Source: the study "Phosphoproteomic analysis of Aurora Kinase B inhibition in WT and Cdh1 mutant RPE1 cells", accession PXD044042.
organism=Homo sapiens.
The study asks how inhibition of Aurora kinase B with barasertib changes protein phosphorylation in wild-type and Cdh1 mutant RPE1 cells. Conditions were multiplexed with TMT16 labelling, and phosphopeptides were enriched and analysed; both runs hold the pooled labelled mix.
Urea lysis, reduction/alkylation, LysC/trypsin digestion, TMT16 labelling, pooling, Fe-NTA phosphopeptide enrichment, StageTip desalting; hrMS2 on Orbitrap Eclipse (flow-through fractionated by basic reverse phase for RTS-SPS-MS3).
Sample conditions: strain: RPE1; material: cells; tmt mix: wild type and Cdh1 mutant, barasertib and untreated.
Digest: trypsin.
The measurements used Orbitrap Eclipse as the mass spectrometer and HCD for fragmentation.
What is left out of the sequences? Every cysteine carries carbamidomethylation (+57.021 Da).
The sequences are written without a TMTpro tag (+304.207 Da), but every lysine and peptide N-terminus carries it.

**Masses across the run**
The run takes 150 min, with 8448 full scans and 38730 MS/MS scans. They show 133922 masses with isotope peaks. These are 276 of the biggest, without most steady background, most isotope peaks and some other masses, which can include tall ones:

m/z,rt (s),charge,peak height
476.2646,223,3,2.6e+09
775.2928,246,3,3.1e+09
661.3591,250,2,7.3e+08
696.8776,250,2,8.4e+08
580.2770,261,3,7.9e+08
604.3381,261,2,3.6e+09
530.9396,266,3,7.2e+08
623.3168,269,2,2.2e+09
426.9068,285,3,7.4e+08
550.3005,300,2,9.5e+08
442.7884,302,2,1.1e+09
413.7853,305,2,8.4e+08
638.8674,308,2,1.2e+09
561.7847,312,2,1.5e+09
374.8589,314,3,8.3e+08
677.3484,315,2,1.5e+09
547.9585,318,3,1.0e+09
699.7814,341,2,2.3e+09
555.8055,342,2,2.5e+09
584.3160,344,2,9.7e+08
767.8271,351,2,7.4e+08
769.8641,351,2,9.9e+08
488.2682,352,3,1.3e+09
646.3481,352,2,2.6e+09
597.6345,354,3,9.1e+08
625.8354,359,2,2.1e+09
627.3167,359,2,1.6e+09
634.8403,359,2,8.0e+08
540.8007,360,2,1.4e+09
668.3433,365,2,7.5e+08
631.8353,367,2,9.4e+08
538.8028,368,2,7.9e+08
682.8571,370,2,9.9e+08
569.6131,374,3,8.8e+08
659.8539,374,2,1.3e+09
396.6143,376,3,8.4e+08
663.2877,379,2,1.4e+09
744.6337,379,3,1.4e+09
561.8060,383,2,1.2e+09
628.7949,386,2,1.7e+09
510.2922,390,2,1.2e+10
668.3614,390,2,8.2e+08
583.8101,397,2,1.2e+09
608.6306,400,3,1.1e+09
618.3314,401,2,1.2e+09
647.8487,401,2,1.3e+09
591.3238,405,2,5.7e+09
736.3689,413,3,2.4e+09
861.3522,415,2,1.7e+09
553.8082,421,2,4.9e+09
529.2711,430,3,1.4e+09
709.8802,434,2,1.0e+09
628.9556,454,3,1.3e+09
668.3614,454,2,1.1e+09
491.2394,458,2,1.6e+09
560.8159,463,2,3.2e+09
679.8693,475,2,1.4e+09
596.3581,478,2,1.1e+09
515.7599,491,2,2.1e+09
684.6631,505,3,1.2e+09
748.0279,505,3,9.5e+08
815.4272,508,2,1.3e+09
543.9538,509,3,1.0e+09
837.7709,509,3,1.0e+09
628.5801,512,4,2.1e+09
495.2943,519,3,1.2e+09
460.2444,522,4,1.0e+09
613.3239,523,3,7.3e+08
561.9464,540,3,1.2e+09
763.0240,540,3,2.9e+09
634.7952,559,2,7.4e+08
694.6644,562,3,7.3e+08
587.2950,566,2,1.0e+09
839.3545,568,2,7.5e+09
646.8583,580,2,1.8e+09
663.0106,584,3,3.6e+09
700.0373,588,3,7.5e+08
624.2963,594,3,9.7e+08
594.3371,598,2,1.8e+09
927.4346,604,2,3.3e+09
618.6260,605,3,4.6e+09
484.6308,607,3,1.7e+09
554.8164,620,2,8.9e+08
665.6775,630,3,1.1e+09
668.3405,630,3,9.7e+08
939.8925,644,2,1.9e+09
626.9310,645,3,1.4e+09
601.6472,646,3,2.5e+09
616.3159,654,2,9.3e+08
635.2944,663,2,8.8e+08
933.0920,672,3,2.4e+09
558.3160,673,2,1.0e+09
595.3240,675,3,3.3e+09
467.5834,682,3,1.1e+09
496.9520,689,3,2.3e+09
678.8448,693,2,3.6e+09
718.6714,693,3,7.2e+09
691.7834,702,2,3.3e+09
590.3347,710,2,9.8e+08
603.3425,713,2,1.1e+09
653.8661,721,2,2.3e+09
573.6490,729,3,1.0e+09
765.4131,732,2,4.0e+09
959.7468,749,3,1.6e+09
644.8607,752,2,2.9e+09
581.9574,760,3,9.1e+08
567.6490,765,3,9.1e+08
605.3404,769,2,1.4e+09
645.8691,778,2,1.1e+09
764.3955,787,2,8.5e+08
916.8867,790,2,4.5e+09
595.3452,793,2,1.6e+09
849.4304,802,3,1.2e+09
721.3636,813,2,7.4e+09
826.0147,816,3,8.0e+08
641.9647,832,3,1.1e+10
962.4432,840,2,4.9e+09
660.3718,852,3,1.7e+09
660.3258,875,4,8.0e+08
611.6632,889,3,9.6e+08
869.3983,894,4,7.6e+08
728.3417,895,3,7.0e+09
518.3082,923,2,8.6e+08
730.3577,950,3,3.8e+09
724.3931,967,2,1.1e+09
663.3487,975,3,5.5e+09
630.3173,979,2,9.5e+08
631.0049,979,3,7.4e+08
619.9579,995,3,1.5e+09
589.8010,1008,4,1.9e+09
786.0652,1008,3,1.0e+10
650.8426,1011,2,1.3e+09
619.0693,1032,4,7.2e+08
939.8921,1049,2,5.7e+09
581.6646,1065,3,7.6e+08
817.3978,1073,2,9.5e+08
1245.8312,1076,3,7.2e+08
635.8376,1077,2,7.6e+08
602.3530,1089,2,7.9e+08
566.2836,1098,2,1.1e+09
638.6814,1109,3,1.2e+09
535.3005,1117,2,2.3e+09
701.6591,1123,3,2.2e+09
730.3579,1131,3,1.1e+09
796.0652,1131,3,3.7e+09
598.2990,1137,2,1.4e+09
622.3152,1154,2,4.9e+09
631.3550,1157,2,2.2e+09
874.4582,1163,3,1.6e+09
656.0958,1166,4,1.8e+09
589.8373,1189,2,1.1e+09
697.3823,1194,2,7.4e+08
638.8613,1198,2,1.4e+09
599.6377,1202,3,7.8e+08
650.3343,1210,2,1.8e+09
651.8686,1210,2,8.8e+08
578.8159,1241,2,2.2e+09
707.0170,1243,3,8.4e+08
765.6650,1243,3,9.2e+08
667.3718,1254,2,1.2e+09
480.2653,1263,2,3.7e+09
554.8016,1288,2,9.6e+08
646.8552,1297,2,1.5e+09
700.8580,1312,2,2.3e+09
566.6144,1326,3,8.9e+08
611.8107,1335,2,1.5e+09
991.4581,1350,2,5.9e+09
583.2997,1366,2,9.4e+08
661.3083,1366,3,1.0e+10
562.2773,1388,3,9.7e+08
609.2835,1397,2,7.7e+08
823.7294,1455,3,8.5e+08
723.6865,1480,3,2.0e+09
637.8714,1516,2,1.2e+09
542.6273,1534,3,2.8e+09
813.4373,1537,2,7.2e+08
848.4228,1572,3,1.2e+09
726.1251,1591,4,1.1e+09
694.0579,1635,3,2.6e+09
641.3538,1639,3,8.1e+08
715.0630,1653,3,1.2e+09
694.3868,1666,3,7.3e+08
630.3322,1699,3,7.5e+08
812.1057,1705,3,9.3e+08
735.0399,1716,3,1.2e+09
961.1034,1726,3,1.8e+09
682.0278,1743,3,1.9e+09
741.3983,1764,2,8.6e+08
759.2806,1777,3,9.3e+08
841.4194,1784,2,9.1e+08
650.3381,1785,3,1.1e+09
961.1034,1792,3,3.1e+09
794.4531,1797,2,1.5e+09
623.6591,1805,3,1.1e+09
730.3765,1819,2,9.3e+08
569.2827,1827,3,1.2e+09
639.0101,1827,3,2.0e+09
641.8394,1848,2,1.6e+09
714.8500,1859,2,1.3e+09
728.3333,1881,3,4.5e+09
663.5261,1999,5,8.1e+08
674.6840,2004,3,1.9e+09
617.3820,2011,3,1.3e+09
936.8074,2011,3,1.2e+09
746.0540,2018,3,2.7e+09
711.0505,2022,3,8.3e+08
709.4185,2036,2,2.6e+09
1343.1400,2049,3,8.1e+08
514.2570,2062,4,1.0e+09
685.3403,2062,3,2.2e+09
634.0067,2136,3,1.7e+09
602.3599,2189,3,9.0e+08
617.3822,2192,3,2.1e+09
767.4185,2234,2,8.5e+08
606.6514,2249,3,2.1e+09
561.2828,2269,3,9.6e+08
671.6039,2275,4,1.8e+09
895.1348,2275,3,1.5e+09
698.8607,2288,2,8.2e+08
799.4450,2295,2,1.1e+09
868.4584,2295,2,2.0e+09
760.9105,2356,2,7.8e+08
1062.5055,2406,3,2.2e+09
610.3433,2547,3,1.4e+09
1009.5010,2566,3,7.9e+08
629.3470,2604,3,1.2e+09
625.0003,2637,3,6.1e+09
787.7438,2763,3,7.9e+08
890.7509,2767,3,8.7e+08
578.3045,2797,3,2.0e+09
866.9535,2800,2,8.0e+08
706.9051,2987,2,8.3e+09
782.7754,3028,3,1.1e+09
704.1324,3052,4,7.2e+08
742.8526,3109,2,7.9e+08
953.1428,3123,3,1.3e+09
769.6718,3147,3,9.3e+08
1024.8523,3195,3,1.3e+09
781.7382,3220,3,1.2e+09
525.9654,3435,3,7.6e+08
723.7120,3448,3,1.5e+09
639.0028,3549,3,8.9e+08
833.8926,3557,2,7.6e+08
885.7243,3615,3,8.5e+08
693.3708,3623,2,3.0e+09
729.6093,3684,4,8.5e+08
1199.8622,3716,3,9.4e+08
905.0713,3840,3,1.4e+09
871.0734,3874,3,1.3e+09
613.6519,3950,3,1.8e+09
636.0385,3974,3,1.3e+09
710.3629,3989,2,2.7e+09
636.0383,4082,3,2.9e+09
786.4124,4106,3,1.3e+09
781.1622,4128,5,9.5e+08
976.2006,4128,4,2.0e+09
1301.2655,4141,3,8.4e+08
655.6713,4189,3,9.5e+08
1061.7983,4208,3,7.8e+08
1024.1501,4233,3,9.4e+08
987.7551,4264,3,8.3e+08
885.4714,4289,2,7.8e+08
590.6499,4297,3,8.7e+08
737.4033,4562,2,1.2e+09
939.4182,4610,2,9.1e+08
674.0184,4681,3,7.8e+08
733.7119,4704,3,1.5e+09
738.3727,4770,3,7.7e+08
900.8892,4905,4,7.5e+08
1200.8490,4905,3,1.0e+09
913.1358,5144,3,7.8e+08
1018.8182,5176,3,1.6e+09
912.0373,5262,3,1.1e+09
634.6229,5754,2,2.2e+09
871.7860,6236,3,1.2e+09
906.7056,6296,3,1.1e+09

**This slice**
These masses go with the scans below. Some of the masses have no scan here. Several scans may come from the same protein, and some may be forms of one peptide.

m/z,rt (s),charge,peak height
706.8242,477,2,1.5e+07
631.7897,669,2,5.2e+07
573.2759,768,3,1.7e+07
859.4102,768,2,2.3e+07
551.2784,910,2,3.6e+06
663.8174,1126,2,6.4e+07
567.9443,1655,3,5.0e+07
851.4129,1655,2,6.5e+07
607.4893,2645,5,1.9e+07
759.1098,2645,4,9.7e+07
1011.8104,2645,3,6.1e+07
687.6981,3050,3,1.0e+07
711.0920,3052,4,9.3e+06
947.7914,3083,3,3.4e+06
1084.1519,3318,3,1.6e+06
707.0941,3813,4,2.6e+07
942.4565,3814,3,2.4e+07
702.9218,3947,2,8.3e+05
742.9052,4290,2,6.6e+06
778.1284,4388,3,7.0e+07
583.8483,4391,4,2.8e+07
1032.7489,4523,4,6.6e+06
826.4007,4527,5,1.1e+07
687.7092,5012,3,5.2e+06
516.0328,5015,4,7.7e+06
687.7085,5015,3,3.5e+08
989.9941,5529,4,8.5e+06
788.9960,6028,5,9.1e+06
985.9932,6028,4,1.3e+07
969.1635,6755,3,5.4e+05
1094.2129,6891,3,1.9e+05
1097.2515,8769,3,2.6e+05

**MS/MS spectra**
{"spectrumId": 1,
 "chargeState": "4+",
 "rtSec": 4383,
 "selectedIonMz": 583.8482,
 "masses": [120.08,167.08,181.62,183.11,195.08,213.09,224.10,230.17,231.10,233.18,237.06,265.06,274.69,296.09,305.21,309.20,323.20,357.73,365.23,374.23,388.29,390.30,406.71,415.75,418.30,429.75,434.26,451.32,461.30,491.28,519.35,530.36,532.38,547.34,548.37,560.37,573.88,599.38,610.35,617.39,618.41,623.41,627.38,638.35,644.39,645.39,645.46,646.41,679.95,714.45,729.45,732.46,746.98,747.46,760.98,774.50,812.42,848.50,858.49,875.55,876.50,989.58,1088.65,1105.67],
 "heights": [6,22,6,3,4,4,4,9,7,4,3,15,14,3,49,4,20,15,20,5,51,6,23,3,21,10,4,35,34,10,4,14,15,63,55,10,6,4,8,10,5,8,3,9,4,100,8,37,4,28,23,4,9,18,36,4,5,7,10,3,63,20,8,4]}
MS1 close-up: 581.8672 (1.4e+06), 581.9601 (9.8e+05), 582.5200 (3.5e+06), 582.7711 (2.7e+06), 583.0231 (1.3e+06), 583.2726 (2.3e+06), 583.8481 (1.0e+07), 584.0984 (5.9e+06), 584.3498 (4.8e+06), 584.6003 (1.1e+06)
Peptide: LEVTEIVKPS[Phospho]PK
Confidence in the match: almost certain
Source protein: E3 ubiquitin-protein ligase RBBP6 (RBBP6, Q7Z6E9)
Peak annotations: 451.32 [y1 +K], 548.37 [y2 +P], 274.69 [y2++], 812.42 [y4 +PS[Phospho]], 406.71 [y4++], 418.30 [b1 +L], 547.34 [b2 +E], 646.41 [b3 +V], 747.46 [b4 +T], 876.50 [b5 +E], 989.58 [b6 +I], 1088.65 [b7 +V], 760.98 [b8++ +K], 530.36 [y2-H2O], 617.39 [y3-H3PO4], 309.20 [y3-H3PO4++], 714.45 [y4-H3PO4], 357.73 [y4-H3PO4++], 573.88 [y5-H3PO4++], 623.41 [y6-H3PO4++], 679.95 [y7-H3PO4++], 729.45 [b4-H2O], 858.49 [b5-H2O], 390.30 [a1], 519.35 [a2], 618.41 [a3], 848.50 [a5], 213.09 [internal-TE-H2O], 231.10 [internal-TE], 237.06 [internal-PS[Phospho]-CO], 265.06 [internal-PS[Phospho]], 532.38 [internal-VK], 645.46 [internal-IVK], 774.50 [internal-EIVK], 305.21 [cleaved tag]

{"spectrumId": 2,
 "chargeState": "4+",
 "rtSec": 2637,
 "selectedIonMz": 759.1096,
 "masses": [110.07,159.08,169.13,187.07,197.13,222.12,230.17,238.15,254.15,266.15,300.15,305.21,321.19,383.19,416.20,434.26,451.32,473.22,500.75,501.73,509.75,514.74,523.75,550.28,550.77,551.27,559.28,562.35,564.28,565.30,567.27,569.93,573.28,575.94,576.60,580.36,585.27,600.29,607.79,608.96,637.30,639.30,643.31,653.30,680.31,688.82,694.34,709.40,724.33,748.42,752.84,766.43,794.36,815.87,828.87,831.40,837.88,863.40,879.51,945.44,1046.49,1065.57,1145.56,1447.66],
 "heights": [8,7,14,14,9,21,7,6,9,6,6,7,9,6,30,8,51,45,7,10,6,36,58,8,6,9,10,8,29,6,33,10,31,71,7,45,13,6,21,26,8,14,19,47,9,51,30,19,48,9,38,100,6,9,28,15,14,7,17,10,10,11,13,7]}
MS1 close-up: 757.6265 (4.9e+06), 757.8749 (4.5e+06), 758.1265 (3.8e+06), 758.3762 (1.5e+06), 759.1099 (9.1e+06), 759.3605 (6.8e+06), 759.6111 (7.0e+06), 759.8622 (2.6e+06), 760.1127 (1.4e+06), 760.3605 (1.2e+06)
Peptide: EMEHNTVCAAGTS[Phospho]PVGEIGEEK
Confidence in the match: about even
Lower-ranked matches: EMEHNTVCAAGT[Phospho]SPVGEIGEEK (less likely)
The doubt is over which residue is modified.
Source protein: Protein SON (SON, P18583)
Peak annotations, taking the likeliest candidate: 451.32 [y1 +K], 580.36 [y2 +E], 709.40 [y3 +E], 766.43 [y4 +G], 879.51 [y5 +I], 1065.57 [y7 +GE], 434.26 [b1 +E], 565.30 [b2 +M], 694.34 [b3 +E], 831.40 [b4 +H], 416.20 [b4++], 945.44 [b5 +N], 473.22 [b5++], 1046.49 [b6 +T], 523.75 [b6++], 1145.56 [b7 +V], 573.28 [b7++], 653.30 [b8++ +C], 688.82 [b9++ +A], 1447.66 [b10 +A], 724.33 [b10++], 752.84 [b11++ +G], 562.35 [y2-H2O], 748.42 [y4-H2O], 514.74 [b6-H2O++], 564.28 [b7-H2O++], 794.36 [b12-H2O++], 837.88 [b13-H3PO4++], 159.08 [internal-GT], 169.13 [internal-PV-CO], 187.07 [internal-GE], 197.13 [internal-PV], 254.15 [internal-PVG], 300.15 [internal-GEI], 383.19 [internal-PVGE], 110.07 [H immonium], 305.21 [cleaved tag]

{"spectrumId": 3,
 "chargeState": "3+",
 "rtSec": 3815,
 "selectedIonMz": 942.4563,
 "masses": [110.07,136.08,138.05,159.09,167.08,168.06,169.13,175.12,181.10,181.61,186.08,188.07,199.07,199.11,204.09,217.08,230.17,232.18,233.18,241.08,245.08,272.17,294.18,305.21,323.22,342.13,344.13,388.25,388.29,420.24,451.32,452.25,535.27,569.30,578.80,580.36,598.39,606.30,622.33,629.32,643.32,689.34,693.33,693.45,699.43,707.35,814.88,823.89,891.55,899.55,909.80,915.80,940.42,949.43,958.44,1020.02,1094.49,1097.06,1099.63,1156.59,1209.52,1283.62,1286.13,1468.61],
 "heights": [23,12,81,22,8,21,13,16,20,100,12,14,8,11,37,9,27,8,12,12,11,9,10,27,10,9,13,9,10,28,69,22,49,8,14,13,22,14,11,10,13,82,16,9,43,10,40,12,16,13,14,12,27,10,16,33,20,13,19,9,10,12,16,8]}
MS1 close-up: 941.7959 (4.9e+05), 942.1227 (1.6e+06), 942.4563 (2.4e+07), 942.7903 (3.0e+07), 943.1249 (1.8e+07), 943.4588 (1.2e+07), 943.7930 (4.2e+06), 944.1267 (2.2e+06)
Peptide: DDAT[Phospho]PVRDEPMDAESITFK
Confidence in the match: almost certain
Source protein: E3 ubiquitin-protein ligase RBBP6 (RBBP6, Q7Z6E9)
Peak annotations: 451.32 [y1 +K], 598.39 [y2 +F], 699.43 [y3 +T], 899.55 [y5 +SI], 1099.63 [y7 +AE], 1020.02 [y15++], 420.24 [b1 +D], 535.27 [b2 +D], 606.30 [b3 +A], 1097.06 [y17-H3PO4++], 689.34 [b4-H3PO4], 1156.59 [b8-H3PO4], 578.80 [b8-H3PO4++], 643.32 [b9-H3PO4++], 814.88 [b12-H3PO4++], 958.44 [b15-H3PO4++], 909.80 [precursor-H3PO4+++], 342.13 [internal-DEP], 344.13 [internal-PMD], 305.21 [cleaved tag]

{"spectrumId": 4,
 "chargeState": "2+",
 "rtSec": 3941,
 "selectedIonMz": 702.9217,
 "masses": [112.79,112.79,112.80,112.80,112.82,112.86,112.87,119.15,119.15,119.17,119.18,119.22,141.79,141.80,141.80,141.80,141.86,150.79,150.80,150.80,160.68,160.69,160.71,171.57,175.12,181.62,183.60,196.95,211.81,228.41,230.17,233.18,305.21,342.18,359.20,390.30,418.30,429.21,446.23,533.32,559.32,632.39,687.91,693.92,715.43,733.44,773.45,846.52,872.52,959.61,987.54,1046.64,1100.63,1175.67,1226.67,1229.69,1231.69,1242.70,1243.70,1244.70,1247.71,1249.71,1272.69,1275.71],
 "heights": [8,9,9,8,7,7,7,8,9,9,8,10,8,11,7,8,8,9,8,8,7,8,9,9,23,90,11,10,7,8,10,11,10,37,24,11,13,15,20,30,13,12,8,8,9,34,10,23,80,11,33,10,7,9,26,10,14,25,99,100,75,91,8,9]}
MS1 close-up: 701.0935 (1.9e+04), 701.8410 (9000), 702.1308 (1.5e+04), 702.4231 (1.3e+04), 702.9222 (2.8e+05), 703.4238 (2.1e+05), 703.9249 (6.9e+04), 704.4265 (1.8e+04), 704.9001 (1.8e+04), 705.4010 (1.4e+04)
Peptide: LDVTILSPSR
Confidence in the match: almost certain
Source protein: Filamin-B (FLNB, O75369)
Peak annotations: 175.12 [y1 +R], 359.20 [y3 +PS], 446.23 [y4 +S], 559.32 [y5 +L], 773.45 [y7 +TI], 872.52 [y8 +V], 987.54 [y9 +D], 418.30 [b1 +L], 533.32 [b2 +D], 632.39 [b3 +V], 733.44 [b4 +T], 846.52 [b5 +I], 959.61 [b6 +L], 1046.64 [b7 +S], 342.18 [y3-NH3], 429.21 [y4-NH3], 715.43 [b4-H2O], 390.30 [a1], 693.92 [precursor-H2O++], 305.21 [cleaved tag]

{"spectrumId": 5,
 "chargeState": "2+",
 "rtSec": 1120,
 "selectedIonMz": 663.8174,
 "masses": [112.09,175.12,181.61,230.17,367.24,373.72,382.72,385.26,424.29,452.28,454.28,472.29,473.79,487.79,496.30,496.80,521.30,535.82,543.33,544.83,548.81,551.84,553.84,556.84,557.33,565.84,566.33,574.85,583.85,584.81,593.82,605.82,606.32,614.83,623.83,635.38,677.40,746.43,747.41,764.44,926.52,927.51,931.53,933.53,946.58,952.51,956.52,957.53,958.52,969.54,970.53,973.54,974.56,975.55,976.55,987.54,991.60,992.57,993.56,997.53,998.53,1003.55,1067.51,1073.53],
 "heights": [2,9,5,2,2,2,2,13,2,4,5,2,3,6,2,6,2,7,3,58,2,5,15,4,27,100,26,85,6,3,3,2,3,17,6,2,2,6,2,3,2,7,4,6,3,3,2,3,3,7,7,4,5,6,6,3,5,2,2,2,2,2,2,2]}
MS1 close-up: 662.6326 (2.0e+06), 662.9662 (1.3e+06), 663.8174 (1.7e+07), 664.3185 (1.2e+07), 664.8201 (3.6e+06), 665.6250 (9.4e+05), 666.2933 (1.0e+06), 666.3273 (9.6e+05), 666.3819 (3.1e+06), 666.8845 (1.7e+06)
Peptide: FS[Phospho]RS[Phospho]PIR
Confidence in the match: highly likely
Source protein: Protein SON (SON, P18583)
Peak annotations: 175.12 [y1 +R], 385.26 [y3 +PI], 452.28 [b1 +F], 367.24 [y3-H2O], 454.28 [y4-H3PO4], 521.30 [b2-H3PO4], 677.40 [b3-H3PO4], 424.29 [a1], 614.83 [precursor-H3PO4++], 112.09 [R-NH3 immonium]

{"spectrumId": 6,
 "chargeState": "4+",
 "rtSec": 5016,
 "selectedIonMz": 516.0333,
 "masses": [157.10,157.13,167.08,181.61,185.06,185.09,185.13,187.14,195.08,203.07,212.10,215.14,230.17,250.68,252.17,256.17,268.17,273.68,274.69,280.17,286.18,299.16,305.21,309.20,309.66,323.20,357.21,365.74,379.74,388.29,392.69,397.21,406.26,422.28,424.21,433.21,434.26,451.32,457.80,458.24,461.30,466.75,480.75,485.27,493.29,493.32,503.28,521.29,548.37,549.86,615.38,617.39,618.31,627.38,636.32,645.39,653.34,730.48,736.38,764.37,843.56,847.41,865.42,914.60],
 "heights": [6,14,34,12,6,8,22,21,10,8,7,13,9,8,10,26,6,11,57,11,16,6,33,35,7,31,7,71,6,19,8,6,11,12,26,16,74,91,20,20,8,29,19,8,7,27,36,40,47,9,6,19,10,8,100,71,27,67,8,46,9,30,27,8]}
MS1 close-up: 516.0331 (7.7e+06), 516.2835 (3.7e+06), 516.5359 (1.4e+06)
Peptide: ESDQTLAALLS[Phospho]PK
Confidence in the match: almost certain
Source protein: Protein SON (SON, P18583)
Peak annotations: 451.32 [y1 +K], 548.37 [y2 +P], 274.69 [y2++], 434.26 [b1 +E], 521.29 [b2 +S], 636.32 [b3 +D], 764.37 [b4 +Q], 865.42 [b5 +T], 617.39 [y3-H3PO4], 309.20 [y3-H3PO4++], 730.48 [y4-H3PO4], 365.74 [y4-H3PO4++], 843.56 [y5-H3PO4], 422.28 [y5-H3PO4++], 914.60 [y6-H3PO4], 457.80 [y6-H3PO4++], 493.32 [y7-H3PO4++], 549.86 [y8-H3PO4++], 503.28 [b2-H2O], 618.31 [b3-H2O], 847.41 [b5-H2O], 406.26 [a1], 493.29 [a2], 736.38 [a4], 157.13 [internal-LA-CO], 185.06 [internal-SD-H2O], 185.13 [internal-LA], 187.14 [internal-TL-CO], 203.07 [internal-SD], 215.14 [internal-TL], 256.17 [internal-LAA], 268.17 [internal-TLA-H2O], 286.18 [internal-TLA], 357.21 [internal-TLAA], 305.21 [cleaved tag]

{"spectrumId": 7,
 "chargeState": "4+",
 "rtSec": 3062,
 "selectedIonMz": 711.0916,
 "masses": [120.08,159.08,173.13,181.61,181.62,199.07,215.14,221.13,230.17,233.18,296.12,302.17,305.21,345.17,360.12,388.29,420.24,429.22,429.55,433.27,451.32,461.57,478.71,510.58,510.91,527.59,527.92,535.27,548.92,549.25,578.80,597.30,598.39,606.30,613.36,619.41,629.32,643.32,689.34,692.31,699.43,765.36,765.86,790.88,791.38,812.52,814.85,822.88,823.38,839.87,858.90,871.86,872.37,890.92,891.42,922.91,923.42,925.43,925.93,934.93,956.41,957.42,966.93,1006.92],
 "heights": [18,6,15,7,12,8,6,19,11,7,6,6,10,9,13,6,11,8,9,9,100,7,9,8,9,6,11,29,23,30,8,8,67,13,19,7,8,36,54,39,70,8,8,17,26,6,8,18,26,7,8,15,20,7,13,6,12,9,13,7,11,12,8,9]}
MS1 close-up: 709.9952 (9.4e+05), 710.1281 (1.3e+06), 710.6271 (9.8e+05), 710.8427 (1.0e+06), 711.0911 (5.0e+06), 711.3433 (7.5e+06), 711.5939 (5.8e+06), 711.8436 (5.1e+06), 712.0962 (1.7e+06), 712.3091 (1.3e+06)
Against scan 3, this peptide measures about 15.99 Da heavier. The peaks in common include scan 3's b1, b2, b3, y1, y2 and y3.
Peptide: DDAT[Phospho]PVRDEPM[Oxidation]DAESITFK
Confidence in the match: almost certain
Source protein: E3 ubiquitin-protein ligase RBBP6 (RBBP6, Q7Z6E9)
Peak annotations: 451.32 [y1 +K], 598.39 [y2 +F], 699.43 [y3 +T], 812.52 [y4 +I], 420.24 [b1 +D], 535.27 [b2 +D], 606.30 [b3 +A], 692.31 [b9++], 871.86 [b12++ +PM[Oxidation]D], 689.34 [b4-H3PO4], 578.80 [b8-H3PO4++], 643.32 [b9-H3PO4++], 765.36 [b11-H3PO4++], 822.88 [b12-H3PO4++], 922.91 [b14-H3PO4++], 1006.92 [b15-NH3++], 215.14 [internal-IT], 302.17 [internal-SIT], 360.12 [internal-PM[Oxidation]D], 597.30 [internal-PVRDE], 120.08 [F immonium], 305.21 [cleaved tag], 765.86 [b11-H3PO4++ 13C], 823.38 [b12-H3PO4++ 13C], 872.37 [b12++ 13C], 923.42 [b14-H3PO4++ 13C]

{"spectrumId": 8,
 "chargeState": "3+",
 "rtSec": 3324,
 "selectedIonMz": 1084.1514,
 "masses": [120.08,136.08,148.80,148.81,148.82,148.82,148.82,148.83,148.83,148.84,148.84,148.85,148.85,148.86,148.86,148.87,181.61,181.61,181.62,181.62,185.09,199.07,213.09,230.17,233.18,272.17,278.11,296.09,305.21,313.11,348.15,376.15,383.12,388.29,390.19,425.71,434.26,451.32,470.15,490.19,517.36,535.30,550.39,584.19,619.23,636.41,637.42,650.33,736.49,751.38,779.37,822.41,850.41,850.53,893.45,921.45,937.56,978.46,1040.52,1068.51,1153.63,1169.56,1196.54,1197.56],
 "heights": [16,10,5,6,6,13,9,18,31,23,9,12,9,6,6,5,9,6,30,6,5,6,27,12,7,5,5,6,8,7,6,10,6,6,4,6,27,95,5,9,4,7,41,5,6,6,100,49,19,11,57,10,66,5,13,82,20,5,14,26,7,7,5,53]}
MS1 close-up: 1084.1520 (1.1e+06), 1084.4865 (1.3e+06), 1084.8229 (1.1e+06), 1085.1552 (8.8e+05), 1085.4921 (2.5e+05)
Peptide: ETDEAAFEPDYNES[Phospho]DSESNVSVK
Confidence in the match: more likely than not
Lower-ranked matches: ETDEAAFEPDY[Phospho]NESDSESNVSVK (less likely); ETDEAAFEPDYNESDS[Phospho]ESNVSVK (less likely)
The doubt is over which residue is modified.
Source protein: E3 ubiquitin-protein ligase RBBP6 (RBBP6, Q7Z6E9)
Peak annotations, taking the likeliest candidate: 451.32 [y1 +K], 550.39 [y2 +V], 637.42 [y3 +S], 736.49 [y4 +V], 850.53 [y5 +N], 937.56 [y6 +S], 1153.63 [y8 +SE], 434.26 [b1 +E], 535.30 [b2 +T], 650.33 [b3 +D], 779.37 [b4 +E], 850.41 [b5 +A], 921.45 [b6 +A], 1068.51 [b7 +F], 1197.56 [b8 +E], 978.46 [y15-H3PO4++], 751.38 [a4], 822.41 [a5], 893.45 [a6], 1040.52 [a7], 1169.56 [a8], 185.09 [internal-PD-CO], 213.09 [internal-PD], 278.11 [internal-YN], 348.15 [internal-AFE], 376.15 [internal-PDY], 490.19 [internal-PDYN], 619.23 [internal-PDYNE], 120.08 [F immonium], 136.08 [Y immonium], 305.21 [cleaved tag]

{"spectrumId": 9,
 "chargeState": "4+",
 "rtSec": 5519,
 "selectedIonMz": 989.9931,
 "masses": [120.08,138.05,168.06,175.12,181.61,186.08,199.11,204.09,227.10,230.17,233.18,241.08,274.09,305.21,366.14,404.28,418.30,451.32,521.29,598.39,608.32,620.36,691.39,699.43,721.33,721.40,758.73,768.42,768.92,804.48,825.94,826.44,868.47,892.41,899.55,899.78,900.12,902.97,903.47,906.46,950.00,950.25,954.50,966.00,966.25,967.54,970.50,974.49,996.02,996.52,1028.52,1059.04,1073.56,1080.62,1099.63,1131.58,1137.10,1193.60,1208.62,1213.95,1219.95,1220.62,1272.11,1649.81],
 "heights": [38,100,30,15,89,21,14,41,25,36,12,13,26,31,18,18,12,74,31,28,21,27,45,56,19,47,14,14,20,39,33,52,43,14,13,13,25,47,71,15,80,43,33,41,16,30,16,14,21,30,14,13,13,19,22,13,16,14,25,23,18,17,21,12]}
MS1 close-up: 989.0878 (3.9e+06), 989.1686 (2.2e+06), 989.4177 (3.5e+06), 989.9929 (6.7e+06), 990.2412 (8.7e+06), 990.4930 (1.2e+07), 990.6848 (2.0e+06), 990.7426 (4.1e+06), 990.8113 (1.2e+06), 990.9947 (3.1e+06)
Against scan 7, this peptide measures about 1115.61 Da heavier. Shared peaks include scan 7's y1, y2 and y3.
Peptide: TDSLFVLPSRDDAT[Phospho]PVRDEPM[Oxidation]DAESITFK
Confidence in the match: almost certain
Source protein: E3 ubiquitin-protein ligase RBBP6 (RBBP6, Q7Z6E9)
Peak annotations: 451.32 [y1 +K], 598.39 [y2 +F], 699.43 [y3 +T], 899.55 [y5 +SI], 1099.63 [y7 +AE], 521.29 [b2 +TD], 608.32 [b3 +S], 721.40 [b4 +L], 868.47 [b5 +F], 967.54 [b6 +V], 1080.62 [b7 +L], 768.42 [b11++], 825.94 [b12++ +D], 902.97 [b14-H3PO4++], 120.08 [F immonium], 305.21 [cleaved tag], 768.92 [b11++ 13C], 826.44 [b12++ 13C], 903.47 [b14-H3PO4++ 13C]

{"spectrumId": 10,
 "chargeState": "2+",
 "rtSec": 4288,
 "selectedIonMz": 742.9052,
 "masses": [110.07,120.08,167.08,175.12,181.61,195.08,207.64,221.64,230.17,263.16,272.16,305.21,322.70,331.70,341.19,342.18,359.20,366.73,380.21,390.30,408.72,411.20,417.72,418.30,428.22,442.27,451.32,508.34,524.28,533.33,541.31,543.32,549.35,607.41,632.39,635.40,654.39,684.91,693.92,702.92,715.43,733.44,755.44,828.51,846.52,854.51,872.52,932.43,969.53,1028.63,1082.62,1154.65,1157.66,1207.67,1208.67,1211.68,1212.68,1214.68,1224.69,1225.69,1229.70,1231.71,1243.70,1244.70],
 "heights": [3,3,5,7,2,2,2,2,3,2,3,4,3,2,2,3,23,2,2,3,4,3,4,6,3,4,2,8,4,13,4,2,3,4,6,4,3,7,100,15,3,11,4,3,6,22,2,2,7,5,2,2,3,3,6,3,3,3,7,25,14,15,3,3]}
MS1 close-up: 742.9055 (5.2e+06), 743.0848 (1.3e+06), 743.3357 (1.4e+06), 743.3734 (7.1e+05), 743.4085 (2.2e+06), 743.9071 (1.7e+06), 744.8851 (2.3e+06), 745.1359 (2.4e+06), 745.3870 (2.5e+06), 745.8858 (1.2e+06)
Against scan 4, this peptide measures about 79.97 Da heavier. The peaks in common include that scan's b1, b2, b3, b4, b5, y1 and y3.
Peptide: LDVTILS[Phospho]PSR
Confidence in the match: almost certain
Source protein: Filamin-B (FLNB, O75369)
Peak annotations: 175.12 [y1 +R], 359.20 [y3 +PS], 418.30 [b1 +L], 533.33 [b2 +D], 632.39 [b3 +V], 733.44 [b4 +T], 846.52 [b5 +I], 341.19 [y3-H2O], 342.18 [y3-NH3], 428.22 [y4-H3PO4], 541.31 [y5-H3PO4], 654.39 [y6-H3PO4], 755.44 [y7-H3PO4], 854.51 [y8-H3PO4], 969.53 [y9-H3PO4], 715.43 [b4-H2O], 828.51 [b5-H2O], 1028.63 [b7-H3PO4], 390.30 [a1], 693.92 [precursor-H3PO4++], 305.21 [cleaved tag]

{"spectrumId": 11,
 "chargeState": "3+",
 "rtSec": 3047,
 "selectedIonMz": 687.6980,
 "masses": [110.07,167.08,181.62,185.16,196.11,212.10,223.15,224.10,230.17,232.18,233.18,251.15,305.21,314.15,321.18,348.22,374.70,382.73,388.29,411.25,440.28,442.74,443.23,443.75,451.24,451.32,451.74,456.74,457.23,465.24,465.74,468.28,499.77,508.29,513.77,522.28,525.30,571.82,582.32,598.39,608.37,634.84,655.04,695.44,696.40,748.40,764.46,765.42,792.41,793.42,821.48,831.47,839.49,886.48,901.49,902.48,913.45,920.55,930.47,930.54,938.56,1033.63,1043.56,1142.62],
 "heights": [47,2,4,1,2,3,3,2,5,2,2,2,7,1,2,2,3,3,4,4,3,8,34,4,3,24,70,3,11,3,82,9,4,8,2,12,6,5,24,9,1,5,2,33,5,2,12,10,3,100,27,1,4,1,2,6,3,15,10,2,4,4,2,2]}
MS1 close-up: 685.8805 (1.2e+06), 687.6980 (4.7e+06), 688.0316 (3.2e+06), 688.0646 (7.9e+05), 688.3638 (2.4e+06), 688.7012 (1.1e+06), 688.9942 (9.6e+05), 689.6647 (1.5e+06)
Peptide: YGGPNHIVGS[Phospho]PFK
Confidence in the match: almost certain
Source protein: Filamin-B (FLNB, O75369)
Peak annotations: 451.32 [y1 +K], 598.39 [y2 +F], 695.44 [y3 +P], 348.22 [y3++], 634.84 [y8++], 468.28 [b1 +Y], 525.30 [b2 +G], 582.32 [b3 +G], 793.42 [b5 +PN], 930.47 [b6 +H], 465.74 [b6++], 1043.56 [b7 +I], 522.28 [b7++], 1142.62 [b8 +V], 571.82 [b8++], 764.46 [y4-H3PO4], 382.73 [y4-H3PO4++], 821.48 [y5-H3PO4], 411.25 [y5-H3PO4++], 920.55 [y6-H3PO4], 1033.63 [y7-H3PO4], 913.45 [b6-NH3], 456.74 [b6-H2O++], 457.23 [b6-NH3++], 513.77 [b7-NH3++], 440.28 [a1], 765.42 [a5], 902.48 [a6], 655.04 [precursor-H3PO4+++], 212.10 [internal-PN], 223.15 [internal-HI-CO], 251.15 [internal-HI], 110.07 [H immonium], 305.21 [cleaved tag]

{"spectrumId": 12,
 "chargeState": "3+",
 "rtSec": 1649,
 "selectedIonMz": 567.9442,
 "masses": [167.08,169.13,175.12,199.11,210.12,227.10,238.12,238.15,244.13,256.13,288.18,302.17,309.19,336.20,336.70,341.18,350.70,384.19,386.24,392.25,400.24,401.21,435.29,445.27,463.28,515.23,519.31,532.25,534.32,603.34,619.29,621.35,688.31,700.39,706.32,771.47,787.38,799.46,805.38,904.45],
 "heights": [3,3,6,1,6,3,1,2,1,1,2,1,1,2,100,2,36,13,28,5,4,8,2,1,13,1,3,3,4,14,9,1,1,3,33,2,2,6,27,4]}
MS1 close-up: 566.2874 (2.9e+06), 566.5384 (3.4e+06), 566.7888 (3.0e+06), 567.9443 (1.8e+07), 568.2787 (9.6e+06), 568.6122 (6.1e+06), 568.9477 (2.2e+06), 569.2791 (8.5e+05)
Peptide: SAAS[Phospho]PVVSSMPER
Confidence in the match: almost certain
Source protein: Protein SON (SON, P18583)
Peak annotations: 175.12 [y1 +R], 401.21 [y3 +PE], 532.25 [y4 +M], 619.29 [y5 +S], 706.32 [y6 +S], 805.38 [y7 +V], 904.45 [y8 +V], 392.25 [b1 +S], 463.28 [b2 +A], 534.32 [b3 +A], 384.19 [y3-NH3], 515.23 [y4-NH3], 688.31 [y6-H2O], 787.38 [y7-H2O], 445.27 [b2-H2O], 603.34 [b4-H3PO4], 700.39 [b5-H3PO4], 799.46 [b6-H3PO4], 435.29 [a2], 199.11 [internal-PE-CO], 227.10 [internal-PE]

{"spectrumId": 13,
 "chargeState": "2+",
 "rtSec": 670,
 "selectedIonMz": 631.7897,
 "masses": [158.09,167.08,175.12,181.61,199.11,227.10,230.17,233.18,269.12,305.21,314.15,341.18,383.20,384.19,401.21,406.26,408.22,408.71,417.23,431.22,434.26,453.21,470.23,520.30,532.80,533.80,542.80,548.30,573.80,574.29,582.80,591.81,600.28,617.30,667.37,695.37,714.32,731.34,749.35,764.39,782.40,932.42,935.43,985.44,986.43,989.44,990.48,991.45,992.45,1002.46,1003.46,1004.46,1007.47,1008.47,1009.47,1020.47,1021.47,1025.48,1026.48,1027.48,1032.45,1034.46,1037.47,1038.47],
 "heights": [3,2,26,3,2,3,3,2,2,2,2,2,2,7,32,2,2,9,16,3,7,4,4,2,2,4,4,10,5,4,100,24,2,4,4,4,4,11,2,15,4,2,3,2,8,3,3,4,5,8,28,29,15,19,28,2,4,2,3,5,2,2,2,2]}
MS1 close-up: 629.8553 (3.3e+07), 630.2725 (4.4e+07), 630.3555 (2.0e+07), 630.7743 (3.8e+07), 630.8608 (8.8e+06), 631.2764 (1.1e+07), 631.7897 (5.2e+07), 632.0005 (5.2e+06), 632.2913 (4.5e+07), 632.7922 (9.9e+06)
Peptide: ENFS[Phospho]PER
Confidence in the match: almost certain
Source protein: E3 ubiquitin-protein ligase RBBP6 (RBBP6, Q7Z6E9)
Peak annotations: 175.12 [y1 +R], 401.21 [y3 +PE], 434.26 [b1 +E], 548.30 [b2 +N], 695.37 [b3 +F], 158.09 [y1-NH3], 383.20 [y3-H2O], 384.19 [y3-NH3], 470.23 [y4-H3PO4], 617.30 [y5-H3PO4], 731.34 [y6-H3PO4], 764.39 [b4-H3PO4], 990.48 [b6-H3PO4], 406.26 [a1], 520.30 [a2], 667.37 [a3], 582.80 [precursor-H3PO4++], 199.11 [internal-PE-CO], 227.10 [internal-PE], 305.21 [cleaved tag]

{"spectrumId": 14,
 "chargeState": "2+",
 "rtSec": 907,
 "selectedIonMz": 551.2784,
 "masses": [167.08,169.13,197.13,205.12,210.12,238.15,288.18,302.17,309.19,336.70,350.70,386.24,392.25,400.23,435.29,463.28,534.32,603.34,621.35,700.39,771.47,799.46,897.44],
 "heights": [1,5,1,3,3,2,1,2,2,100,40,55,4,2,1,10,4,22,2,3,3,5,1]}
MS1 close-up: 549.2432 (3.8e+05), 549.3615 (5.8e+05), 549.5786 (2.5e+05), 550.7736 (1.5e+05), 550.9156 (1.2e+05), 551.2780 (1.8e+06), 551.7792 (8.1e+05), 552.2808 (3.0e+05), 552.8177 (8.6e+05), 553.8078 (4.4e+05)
Against scan 12, this peptide measures about 600.27 Da lighter. Recurring here: that scan's b1, b2 and b3. Shifted by that mass: scan 12's y7 to 205.12 (y2 here).
Peptide: SAAS[Phospho]PVVS
Confidence in the match: almost certain
Source protein: Protein SON (SON, P18583)
Peak annotations: 205.12 [y2 +VS], 392.25 [b1 +S], 463.28 [b2 +A], 534.32 [b3 +A], 897.44 [b6 +S[Phospho]PV], 603.34 [b4-H3PO4], 700.39 [b5-H3PO4], 799.46 [b6-H3PO4], 435.29 [a2]

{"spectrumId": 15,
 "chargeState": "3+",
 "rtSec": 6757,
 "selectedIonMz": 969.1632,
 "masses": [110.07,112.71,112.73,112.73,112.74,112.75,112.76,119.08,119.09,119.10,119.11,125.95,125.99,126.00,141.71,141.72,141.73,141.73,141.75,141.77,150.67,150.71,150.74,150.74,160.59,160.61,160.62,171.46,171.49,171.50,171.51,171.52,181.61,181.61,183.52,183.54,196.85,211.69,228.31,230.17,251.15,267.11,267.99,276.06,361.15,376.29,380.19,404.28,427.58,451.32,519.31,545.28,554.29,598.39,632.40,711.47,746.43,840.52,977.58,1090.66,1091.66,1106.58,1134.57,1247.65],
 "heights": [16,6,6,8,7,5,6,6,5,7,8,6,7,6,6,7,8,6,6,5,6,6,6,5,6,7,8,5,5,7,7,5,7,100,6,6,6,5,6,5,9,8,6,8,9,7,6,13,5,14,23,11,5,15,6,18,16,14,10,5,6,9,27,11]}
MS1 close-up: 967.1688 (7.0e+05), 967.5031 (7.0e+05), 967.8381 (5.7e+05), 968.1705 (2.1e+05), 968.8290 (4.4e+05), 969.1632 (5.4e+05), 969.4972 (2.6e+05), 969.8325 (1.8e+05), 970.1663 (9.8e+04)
Peptide: unidentified

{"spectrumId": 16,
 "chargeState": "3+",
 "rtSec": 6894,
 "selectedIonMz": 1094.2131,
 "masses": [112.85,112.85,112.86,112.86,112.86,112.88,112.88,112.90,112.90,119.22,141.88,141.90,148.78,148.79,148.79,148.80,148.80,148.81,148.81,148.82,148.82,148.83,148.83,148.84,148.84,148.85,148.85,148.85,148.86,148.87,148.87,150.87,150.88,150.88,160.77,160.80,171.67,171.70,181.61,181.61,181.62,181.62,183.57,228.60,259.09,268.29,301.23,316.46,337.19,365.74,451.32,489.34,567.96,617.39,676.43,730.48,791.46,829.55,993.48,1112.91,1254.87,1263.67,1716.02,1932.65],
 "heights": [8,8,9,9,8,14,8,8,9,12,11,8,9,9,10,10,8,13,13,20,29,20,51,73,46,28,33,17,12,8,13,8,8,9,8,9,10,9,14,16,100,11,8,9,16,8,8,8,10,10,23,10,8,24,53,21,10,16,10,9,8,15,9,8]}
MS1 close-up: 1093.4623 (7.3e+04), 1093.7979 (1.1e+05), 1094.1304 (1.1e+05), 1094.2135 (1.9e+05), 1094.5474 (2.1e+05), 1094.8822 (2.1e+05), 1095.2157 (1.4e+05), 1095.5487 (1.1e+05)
Peptide: ALGALVDSCAPGLCPDWESWDPQK
Confidence in the match: highly likely
Source protein: Filamin-B (FLNB, O75369)
Peak annotations: 451.32 [y1 +K], 676.43 [y3 +PQ], 791.46 [y4 +D], 489.34 [b2 +AL], 617.39 [b4 +GA], 730.48 [b5 +L], 829.55 [b6 +V]

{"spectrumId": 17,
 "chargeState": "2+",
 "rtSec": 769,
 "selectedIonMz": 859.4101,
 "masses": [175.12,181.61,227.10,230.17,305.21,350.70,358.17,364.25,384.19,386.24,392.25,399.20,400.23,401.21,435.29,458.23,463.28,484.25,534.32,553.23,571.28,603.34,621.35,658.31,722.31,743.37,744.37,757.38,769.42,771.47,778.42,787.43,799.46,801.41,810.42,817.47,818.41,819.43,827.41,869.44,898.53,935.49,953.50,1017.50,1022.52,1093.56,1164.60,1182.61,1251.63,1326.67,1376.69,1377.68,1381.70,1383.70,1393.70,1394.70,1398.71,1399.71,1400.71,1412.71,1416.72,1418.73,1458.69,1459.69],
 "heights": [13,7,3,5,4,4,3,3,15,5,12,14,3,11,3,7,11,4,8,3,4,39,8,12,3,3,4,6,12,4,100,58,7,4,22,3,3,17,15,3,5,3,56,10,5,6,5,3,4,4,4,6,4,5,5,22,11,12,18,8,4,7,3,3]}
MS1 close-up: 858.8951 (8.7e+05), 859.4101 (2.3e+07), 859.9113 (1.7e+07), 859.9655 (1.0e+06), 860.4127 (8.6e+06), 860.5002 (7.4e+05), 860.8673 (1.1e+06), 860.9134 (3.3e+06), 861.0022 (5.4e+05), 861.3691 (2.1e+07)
Compared with scan 12, the neutral mass is about 15.99 Da heavier. Shared peaks include that scan's b1, b2, b3, y1 and y3. Shifted by that mass: scan 12's y6 to 722.31.
Peptide: SAAS[Phospho]PVVSSM[Oxidation]PER
Confidence in the match: almost certain
Source protein: Protein SON (SON, P18583)
Peak annotations: 175.12 [y1 +R], 401.21 [y3 +PE], 722.31 [y6 +SSM[Oxidation]], 1017.50 [y9 +PVV], 392.25 [b1 +S], 463.28 [b2 +A], 534.32 [b3 +A], 384.19 [y3-NH3], 484.25 [y4-CH4SO], 571.28 [y5-CH4SO], 658.31 [y6-CH4SO], 757.38 [y7-CH4SO], 953.50 [y9-CH4SO], 603.34 [b4-H3PO4], 799.46 [b6-H3PO4], 898.53 [b7-H3PO4], 364.25 [a1], 435.29 [a2], 810.42 [precursor-H3PO4++], 827.41 [precursor-CH4SO++], 305.21 [cleaved tag]

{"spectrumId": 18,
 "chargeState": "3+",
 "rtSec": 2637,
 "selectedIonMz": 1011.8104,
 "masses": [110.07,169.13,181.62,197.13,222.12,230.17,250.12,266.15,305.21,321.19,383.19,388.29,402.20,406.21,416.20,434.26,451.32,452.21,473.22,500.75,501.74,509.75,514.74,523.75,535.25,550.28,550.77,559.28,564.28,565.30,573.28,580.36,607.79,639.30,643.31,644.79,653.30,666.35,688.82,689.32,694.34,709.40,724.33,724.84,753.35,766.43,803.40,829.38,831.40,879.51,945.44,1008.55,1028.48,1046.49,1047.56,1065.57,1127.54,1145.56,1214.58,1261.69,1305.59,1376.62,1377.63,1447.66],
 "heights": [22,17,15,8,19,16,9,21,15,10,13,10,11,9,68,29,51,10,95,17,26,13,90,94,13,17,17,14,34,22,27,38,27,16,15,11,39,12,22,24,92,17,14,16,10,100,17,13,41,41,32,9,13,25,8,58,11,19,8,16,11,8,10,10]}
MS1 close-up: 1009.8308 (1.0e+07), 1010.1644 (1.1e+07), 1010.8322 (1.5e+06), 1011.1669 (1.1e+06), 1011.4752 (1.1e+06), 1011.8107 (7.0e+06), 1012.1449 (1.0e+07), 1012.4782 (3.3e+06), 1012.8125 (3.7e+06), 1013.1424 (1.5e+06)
Peptide: EMEHNTVCAAGTS[Phospho]PVGEIGEEK
Confidence in the match: highly likely
Lower-ranked matches: EMEHNTVCAAGT[Phospho]SPVGEIGEEK (less likely)
The doubt is over which residue is modified.
Source protein: Protein SON (SON, P18583)
Peak annotations, taking the likeliest candidate: 451.32 [y1 +K], 580.36 [y2 +E], 709.40 [y3 +E], 766.43 [y4 +G], 879.51 [y5 +I], 1008.55 [y6 +E], 1065.57 [y7 +G], 1261.69 [y9 +PV], 434.26 [b1 +E], 565.30 [b2 +M], 694.34 [b3 +E], 831.40 [b4 +H], 416.20 [b4++], 945.44 [b5 +N], 473.22 [b5++], 1046.49 [b6 +T], 523.75 [b6++], 1145.56 [b7 +V], 573.28 [b7++], 1305.59 [b8 +C], 653.30 [b8++], 1376.62 [b9 +A], 688.82 [b9++], 1447.66 [b10 +A], 724.33 [b10++], 1047.56 [y7-H2O], 1028.48 [b6-H2O], 514.74 [b6-H2O++], 1127.54 [b7-H2O], 564.28 [b7-H2O++], 644.79 [b8-NH3++], 666.35 [a3], 803.40 [a4], 169.13 [internal-PV-CO], 197.13 [internal-PV], 383.19 [internal-PVGE], 110.07 [H immonium], 305.21 [cleaved tag], 689.32 [b9++ 13C], 724.84 [b10++ 13C], 1377.63 [b9 13C]

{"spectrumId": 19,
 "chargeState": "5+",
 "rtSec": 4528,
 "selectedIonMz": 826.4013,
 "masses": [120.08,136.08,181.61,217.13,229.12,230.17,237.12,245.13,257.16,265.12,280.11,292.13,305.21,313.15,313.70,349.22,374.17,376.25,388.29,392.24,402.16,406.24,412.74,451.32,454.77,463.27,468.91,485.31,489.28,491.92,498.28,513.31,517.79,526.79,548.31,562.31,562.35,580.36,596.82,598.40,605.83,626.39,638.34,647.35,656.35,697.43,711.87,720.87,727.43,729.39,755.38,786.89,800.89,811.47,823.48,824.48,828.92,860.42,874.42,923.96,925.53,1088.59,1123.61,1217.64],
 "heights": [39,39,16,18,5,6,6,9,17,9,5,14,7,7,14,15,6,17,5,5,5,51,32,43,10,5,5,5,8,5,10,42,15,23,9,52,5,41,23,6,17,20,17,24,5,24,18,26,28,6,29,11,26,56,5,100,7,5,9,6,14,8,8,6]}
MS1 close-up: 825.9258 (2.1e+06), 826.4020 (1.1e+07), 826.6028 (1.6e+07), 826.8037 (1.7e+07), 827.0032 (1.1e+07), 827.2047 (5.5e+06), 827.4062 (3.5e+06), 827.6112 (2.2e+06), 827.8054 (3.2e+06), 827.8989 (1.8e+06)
Peptide: AHIANPSGASTECFVTDNADGTYQVEYTPFEK
Confidence in the match: almost certain
Source protein: Filamin-B (FLNB, O75369)
Peak annotations: 451.32 [y1 +K], 580.36 [y2 +E], 727.43 [y3 +F], 824.48 [y4 +P], 412.74 [y4++], 925.53 [y5 +T], 463.27 [y5++], 1088.59 [y6 +Y], 1217.64 [y7 +E], 376.25 [b1 +A], 513.31 [b2 +H], 257.16 [b2++], 626.39 [b3 +I], 313.70 [b3++], 697.43 [b4 +A], 349.22 [b4++], 811.47 [b5 +N], 406.24 [b5++], 454.77 [b6++ +P], 498.28 [b7++ +S], 526.79 [b8++ +G], 1123.61 [b9 +A], 562.31 [b9++], 605.83 [b10++ +S], 656.35 [b11++ +T], 720.87 [b12++ +E], 800.89 [b13++ +C], 874.42 [b14++ +F], 923.96 [b15++ +V], 562.35 [y2-H2O], 489.28 [b7-H2O++], 517.79 [b8-H2O++], 596.82 [b10-H2O++], 647.35 [b11-H2O++], 711.87 [b12-H2O++], 485.31 [a2], 598.40 [a3], 217.13 [internal-PF-CO], 229.12 [internal-VE], 237.12 [internal-TY-CO], 245.13 [internal-PF], 265.12 [internal-TY], 292.13 [internal-YQ], 313.15 [internal-PSGA], 374.17 [internal-PFE], 402.16 [internal-TDNA], 120.08 [F immonium], 136.08 [Y immonium], 305.21 [cleaved tag]

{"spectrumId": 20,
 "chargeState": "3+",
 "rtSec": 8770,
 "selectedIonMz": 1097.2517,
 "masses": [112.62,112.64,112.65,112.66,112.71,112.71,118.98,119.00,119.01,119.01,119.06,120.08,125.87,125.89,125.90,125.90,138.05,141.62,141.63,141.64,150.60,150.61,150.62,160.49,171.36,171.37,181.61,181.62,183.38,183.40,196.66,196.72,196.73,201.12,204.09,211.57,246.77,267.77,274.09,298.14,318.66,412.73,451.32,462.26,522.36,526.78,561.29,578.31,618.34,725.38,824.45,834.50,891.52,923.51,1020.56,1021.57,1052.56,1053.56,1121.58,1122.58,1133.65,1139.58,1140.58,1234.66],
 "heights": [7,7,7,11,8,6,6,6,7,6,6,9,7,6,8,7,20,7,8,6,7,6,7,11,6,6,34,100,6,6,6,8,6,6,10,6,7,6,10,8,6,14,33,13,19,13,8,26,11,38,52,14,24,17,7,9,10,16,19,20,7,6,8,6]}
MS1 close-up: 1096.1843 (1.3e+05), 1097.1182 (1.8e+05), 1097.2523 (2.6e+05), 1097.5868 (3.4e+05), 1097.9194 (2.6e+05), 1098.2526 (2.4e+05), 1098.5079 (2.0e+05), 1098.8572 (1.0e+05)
Peptide: SADFVVESIGSEVGSLGFAIEGPSQAK
Confidence in the match: highly likely
Source protein: Filamin-B (FLNB, O75369)
Peak annotations: 451.32 [y1 +K], 522.36 [y2 +A], 834.50 [y5 +PSQ], 891.52 [y6 +G], 1020.56 [y7 +E], 1133.65 [y8 +I], 578.31 [b3 +SAD], 725.38 [b4 +F], 824.45 [b5 +V], 923.51 [b6 +V], 1052.56 [b7 +E], 1139.58 [b8 +S], 1121.58 [b8-H2O], 1234.66 [b9-H2O], 120.08 [F immonium], 1021.57 [y7 13C], 1122.58 [b8-H2O 13C], 1140.58 [b8 13C]

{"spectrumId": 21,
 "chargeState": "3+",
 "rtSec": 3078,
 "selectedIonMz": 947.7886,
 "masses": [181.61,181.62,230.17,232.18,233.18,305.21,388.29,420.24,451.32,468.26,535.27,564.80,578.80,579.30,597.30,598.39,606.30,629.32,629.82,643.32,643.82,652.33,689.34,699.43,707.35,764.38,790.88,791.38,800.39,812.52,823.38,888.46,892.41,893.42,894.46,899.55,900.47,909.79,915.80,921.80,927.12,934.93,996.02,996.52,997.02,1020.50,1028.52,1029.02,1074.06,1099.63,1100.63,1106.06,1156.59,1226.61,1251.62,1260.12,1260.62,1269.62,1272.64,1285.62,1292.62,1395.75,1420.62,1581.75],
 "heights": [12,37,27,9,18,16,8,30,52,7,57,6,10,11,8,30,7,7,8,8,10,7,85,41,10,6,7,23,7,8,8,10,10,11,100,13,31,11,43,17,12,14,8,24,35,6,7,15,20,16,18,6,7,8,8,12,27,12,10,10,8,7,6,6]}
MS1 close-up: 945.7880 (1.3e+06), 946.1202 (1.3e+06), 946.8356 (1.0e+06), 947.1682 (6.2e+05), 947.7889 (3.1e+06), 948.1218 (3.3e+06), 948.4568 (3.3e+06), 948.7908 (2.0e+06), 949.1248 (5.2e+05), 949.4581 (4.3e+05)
The same neutral mass as scan 7, at another charge and at about the same time. The peaks in common include that scan's b1, b2, b3, y1, y2, y3 and y4.
Peptide: DDAT[Phospho]PVRDEPM[Oxidation]DAESITFK
Confidence in the match: almost certain
Source protein: E3 ubiquitin-protein ligase RBBP6 (RBBP6, Q7Z6E9)
Peak annotations: 451.32 [y1 +K], 598.39 [y2 +F], 699.43 [y3 +T], 812.52 [y4 +I], 899.55 [y5 +S], 1099.63 [y7 +AE], 420.24 [b1 +D], 535.27 [b2 +D], 606.30 [b3 +A], 689.34 [b4-H3PO4], 1156.59 [b8-H3PO4], 578.80 [b8-H3PO4++], 1285.62 [b9-H3PO4], 643.32 [b9-H3PO4++], 468.26 [internal-PVRD], 597.30 [internal-PVRDE], 305.21 [cleaved tag], 579.30 [b8-H3PO4++ 13C], 643.82 [b9-H3PO4++ 13C], 1100.63 [y7 13C]

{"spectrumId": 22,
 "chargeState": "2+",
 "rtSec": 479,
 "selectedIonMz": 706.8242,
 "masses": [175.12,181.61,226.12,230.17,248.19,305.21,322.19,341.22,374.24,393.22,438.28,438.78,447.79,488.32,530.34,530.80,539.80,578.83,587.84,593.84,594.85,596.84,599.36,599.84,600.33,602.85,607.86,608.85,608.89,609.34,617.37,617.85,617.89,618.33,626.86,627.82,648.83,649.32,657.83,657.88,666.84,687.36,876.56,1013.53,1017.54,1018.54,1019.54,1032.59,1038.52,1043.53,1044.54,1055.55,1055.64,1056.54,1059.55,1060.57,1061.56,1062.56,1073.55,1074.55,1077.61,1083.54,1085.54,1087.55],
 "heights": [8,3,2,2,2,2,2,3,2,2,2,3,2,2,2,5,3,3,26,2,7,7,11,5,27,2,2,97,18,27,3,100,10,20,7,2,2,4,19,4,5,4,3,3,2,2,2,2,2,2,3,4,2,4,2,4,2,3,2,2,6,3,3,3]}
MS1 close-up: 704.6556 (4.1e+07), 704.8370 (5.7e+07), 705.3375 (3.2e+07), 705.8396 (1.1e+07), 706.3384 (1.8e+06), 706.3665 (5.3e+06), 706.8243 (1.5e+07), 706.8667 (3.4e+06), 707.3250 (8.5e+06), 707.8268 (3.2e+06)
Peptide: S[Phospho]RS[Phospho]PQAFR
Confidence in the match: highly likely
Source protein: E3 ubiquitin-protein ligase RBBP6 (RBBP6, Q7Z6E9)
Peak annotations: 175.12 [y1 +R], 322.19 [y2 +F], 393.22 [y3 +A], 618.33 [y5 +PQ], 687.36 [y6-H3PO4], 530.34 [b2-H3PO4], 657.83 [precursor-H3PO4++], 305.21 [cleaved tag]

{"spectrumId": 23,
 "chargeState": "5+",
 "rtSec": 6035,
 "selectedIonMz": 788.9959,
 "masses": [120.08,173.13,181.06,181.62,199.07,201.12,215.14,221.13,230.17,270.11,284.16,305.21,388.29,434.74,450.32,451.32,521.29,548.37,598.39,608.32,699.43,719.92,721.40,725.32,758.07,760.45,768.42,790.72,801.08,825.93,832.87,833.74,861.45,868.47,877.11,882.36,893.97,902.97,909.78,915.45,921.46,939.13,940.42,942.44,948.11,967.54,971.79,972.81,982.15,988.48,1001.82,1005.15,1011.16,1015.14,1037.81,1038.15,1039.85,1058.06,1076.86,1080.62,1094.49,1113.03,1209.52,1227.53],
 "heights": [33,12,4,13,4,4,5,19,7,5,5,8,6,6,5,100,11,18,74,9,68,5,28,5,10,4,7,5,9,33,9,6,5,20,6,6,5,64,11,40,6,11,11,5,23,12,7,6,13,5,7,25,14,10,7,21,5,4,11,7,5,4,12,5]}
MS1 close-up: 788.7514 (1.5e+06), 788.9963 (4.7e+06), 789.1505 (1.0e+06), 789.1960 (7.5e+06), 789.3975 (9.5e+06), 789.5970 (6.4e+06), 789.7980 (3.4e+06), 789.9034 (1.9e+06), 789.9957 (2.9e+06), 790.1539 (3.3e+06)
Against scan 9, the neutral mass is about 16.00 Da lighter. The peaks in common include that scan's b5, b6, b7, b11++, b12++, y1, y2 and y3.
Peptide: TDSLFVLPSRDDAT[Phospho]PVRDEPMDAESITFK
Confidence in the match: almost certain
Source protein: E3 ubiquitin-protein ligase RBBP6 (RBBP6, Q7Z6E9)
Peak annotations: 451.32 [y1 +K], 598.39 [y2 +F], 699.43 [y3 +T], 521.29 [b2 +TD], 608.32 [b3 +S], 721.40 [b4 +L], 868.47 [b5 +F], 967.54 [b6 +V], 1080.62 [b7 +L], 768.42 [b11++], 825.93 [b12++ +D], 861.45 [b13++ +A], 790.72 [b18+++], 833.74 [b19+++ +E], 948.11 [b22+++ +PMD], 971.79 [b23+++ +A], 902.97 [b14-H3PO4++], 173.13 [internal-SL-CO], 201.12 [internal-SL], 215.14 [internal-IT], 120.08 [F immonium], 305.21 [cleaved tag]

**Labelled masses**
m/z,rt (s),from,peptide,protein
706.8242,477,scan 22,S[Phospho]RS[Phospho]PQAFR,RBBP6
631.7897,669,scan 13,ENFS[Phospho]PER,RBBP6
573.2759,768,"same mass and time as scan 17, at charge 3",SAAS[Phospho]PVVSSM[Oxidation]PER,SON
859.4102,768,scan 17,SAAS[Phospho]PVVSSM[Oxidation]PER,SON
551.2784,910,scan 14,SAAS[Phospho]PVVS,SON
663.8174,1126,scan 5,FS[Phospho]RS[Phospho]PIR,SON
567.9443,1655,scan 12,SAAS[Phospho]PVVSSMPER,SON
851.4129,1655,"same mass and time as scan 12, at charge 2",SAAS[Phospho]PVVSSMPER,SON
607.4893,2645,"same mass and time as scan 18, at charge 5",EMEHNTVCAAGTS[Phospho]PVGEIGEEK (site uncertain),SON
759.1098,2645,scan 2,EMEHNTVCAAGTS[Phospho]PVGEIGEEK (site uncertain),SON
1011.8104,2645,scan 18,EMEHNTVCAAGTS[Phospho]PVGEIGEEK (site uncertain),SON
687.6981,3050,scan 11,YGGPNHIVGS[Phospho]PFK,FLNB
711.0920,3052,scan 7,DDAT[Phospho]PVRDEPM[Oxidation]DAESITFK,RBBP6
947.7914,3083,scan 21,DDAT[Phospho]PVRDEPM[Oxidation]DAESITFK,RBBP6
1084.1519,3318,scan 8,ETDEAAFEPDYNES[Phospho]DSESNVSVK (site uncertain),RBBP6
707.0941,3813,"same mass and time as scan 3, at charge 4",DDAT[Phospho]PVRDEPMDAESITFK,RBBP6
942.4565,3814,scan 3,DDAT[Phospho]PVRDEPMDAESITFK,RBBP6
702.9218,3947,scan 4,LDVTILSPSR,FLNB
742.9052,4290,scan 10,LDVTILS[Phospho]PSR,FLNB
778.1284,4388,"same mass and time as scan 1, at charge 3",LEVTEIVKPS[Phospho]PK,RBBP6
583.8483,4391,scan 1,LEVTEIVKPS[Phospho]PK,RBBP6
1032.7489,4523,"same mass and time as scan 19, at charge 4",AHIANPSGASTECFVTDNADGTYQVEYTPFEK,FLNB
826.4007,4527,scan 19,AHIANPSGASTECFVTDNADGTYQVEYTPFEK,FLNB
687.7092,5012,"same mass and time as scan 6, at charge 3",ESDQTLAALLS[Phospho]PK,SON
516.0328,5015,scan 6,ESDQTLAALLS[Phospho]PK,SON
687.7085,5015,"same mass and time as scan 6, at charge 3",ESDQTLAALLS[Phospho]PK,SON
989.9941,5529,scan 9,TDSLFVLPSRDDAT[Phospho]PVRDEPM[Oxidation]DAESITFK,RBBP6
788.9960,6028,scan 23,TDSLFVLPSRDDAT[Phospho]PVRDEPMDAESITFK,RBBP6
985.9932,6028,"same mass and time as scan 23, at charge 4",TDSLFVLPSRDDAT[Phospho]PVRDEPMDAESITFK,RBBP6
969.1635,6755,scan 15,unassigned,-
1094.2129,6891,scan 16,ALGALVDSCAPGLCPDWESWDPQK,FLNB
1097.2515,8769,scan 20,SADFVVESIGSEVGSLGFAIEGPSQAK,FLNB

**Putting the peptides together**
- Scans 1, 3, 7, 8, 9, 13, 21, 22 and 23: 6 peptides of E3 ubiquitin-protein ligase RBBP6 (RBBP6, Q7Z6E9). These scans cover residues 770-777, 858-864, 971-999, 1170-1181 and 1631-1653 of its 1792 residues.
- Scans 2, 5, 6, 12, 14, 17 and 18: 5 peptides of Protein SON (SON, P18583). These scans cover residues 1544-1565, 1687-1699, 1766-1778 and 2028-2034 of its 2426 residues.
- Scans 4, 10, 11, 16, 19 and 20: 5 peptides of Filamin-B (FLNB, O75369). These scans cover residues 170-193, 567-593, 977-986, 1268-1299 and 2456-2468 of its 2602 residues.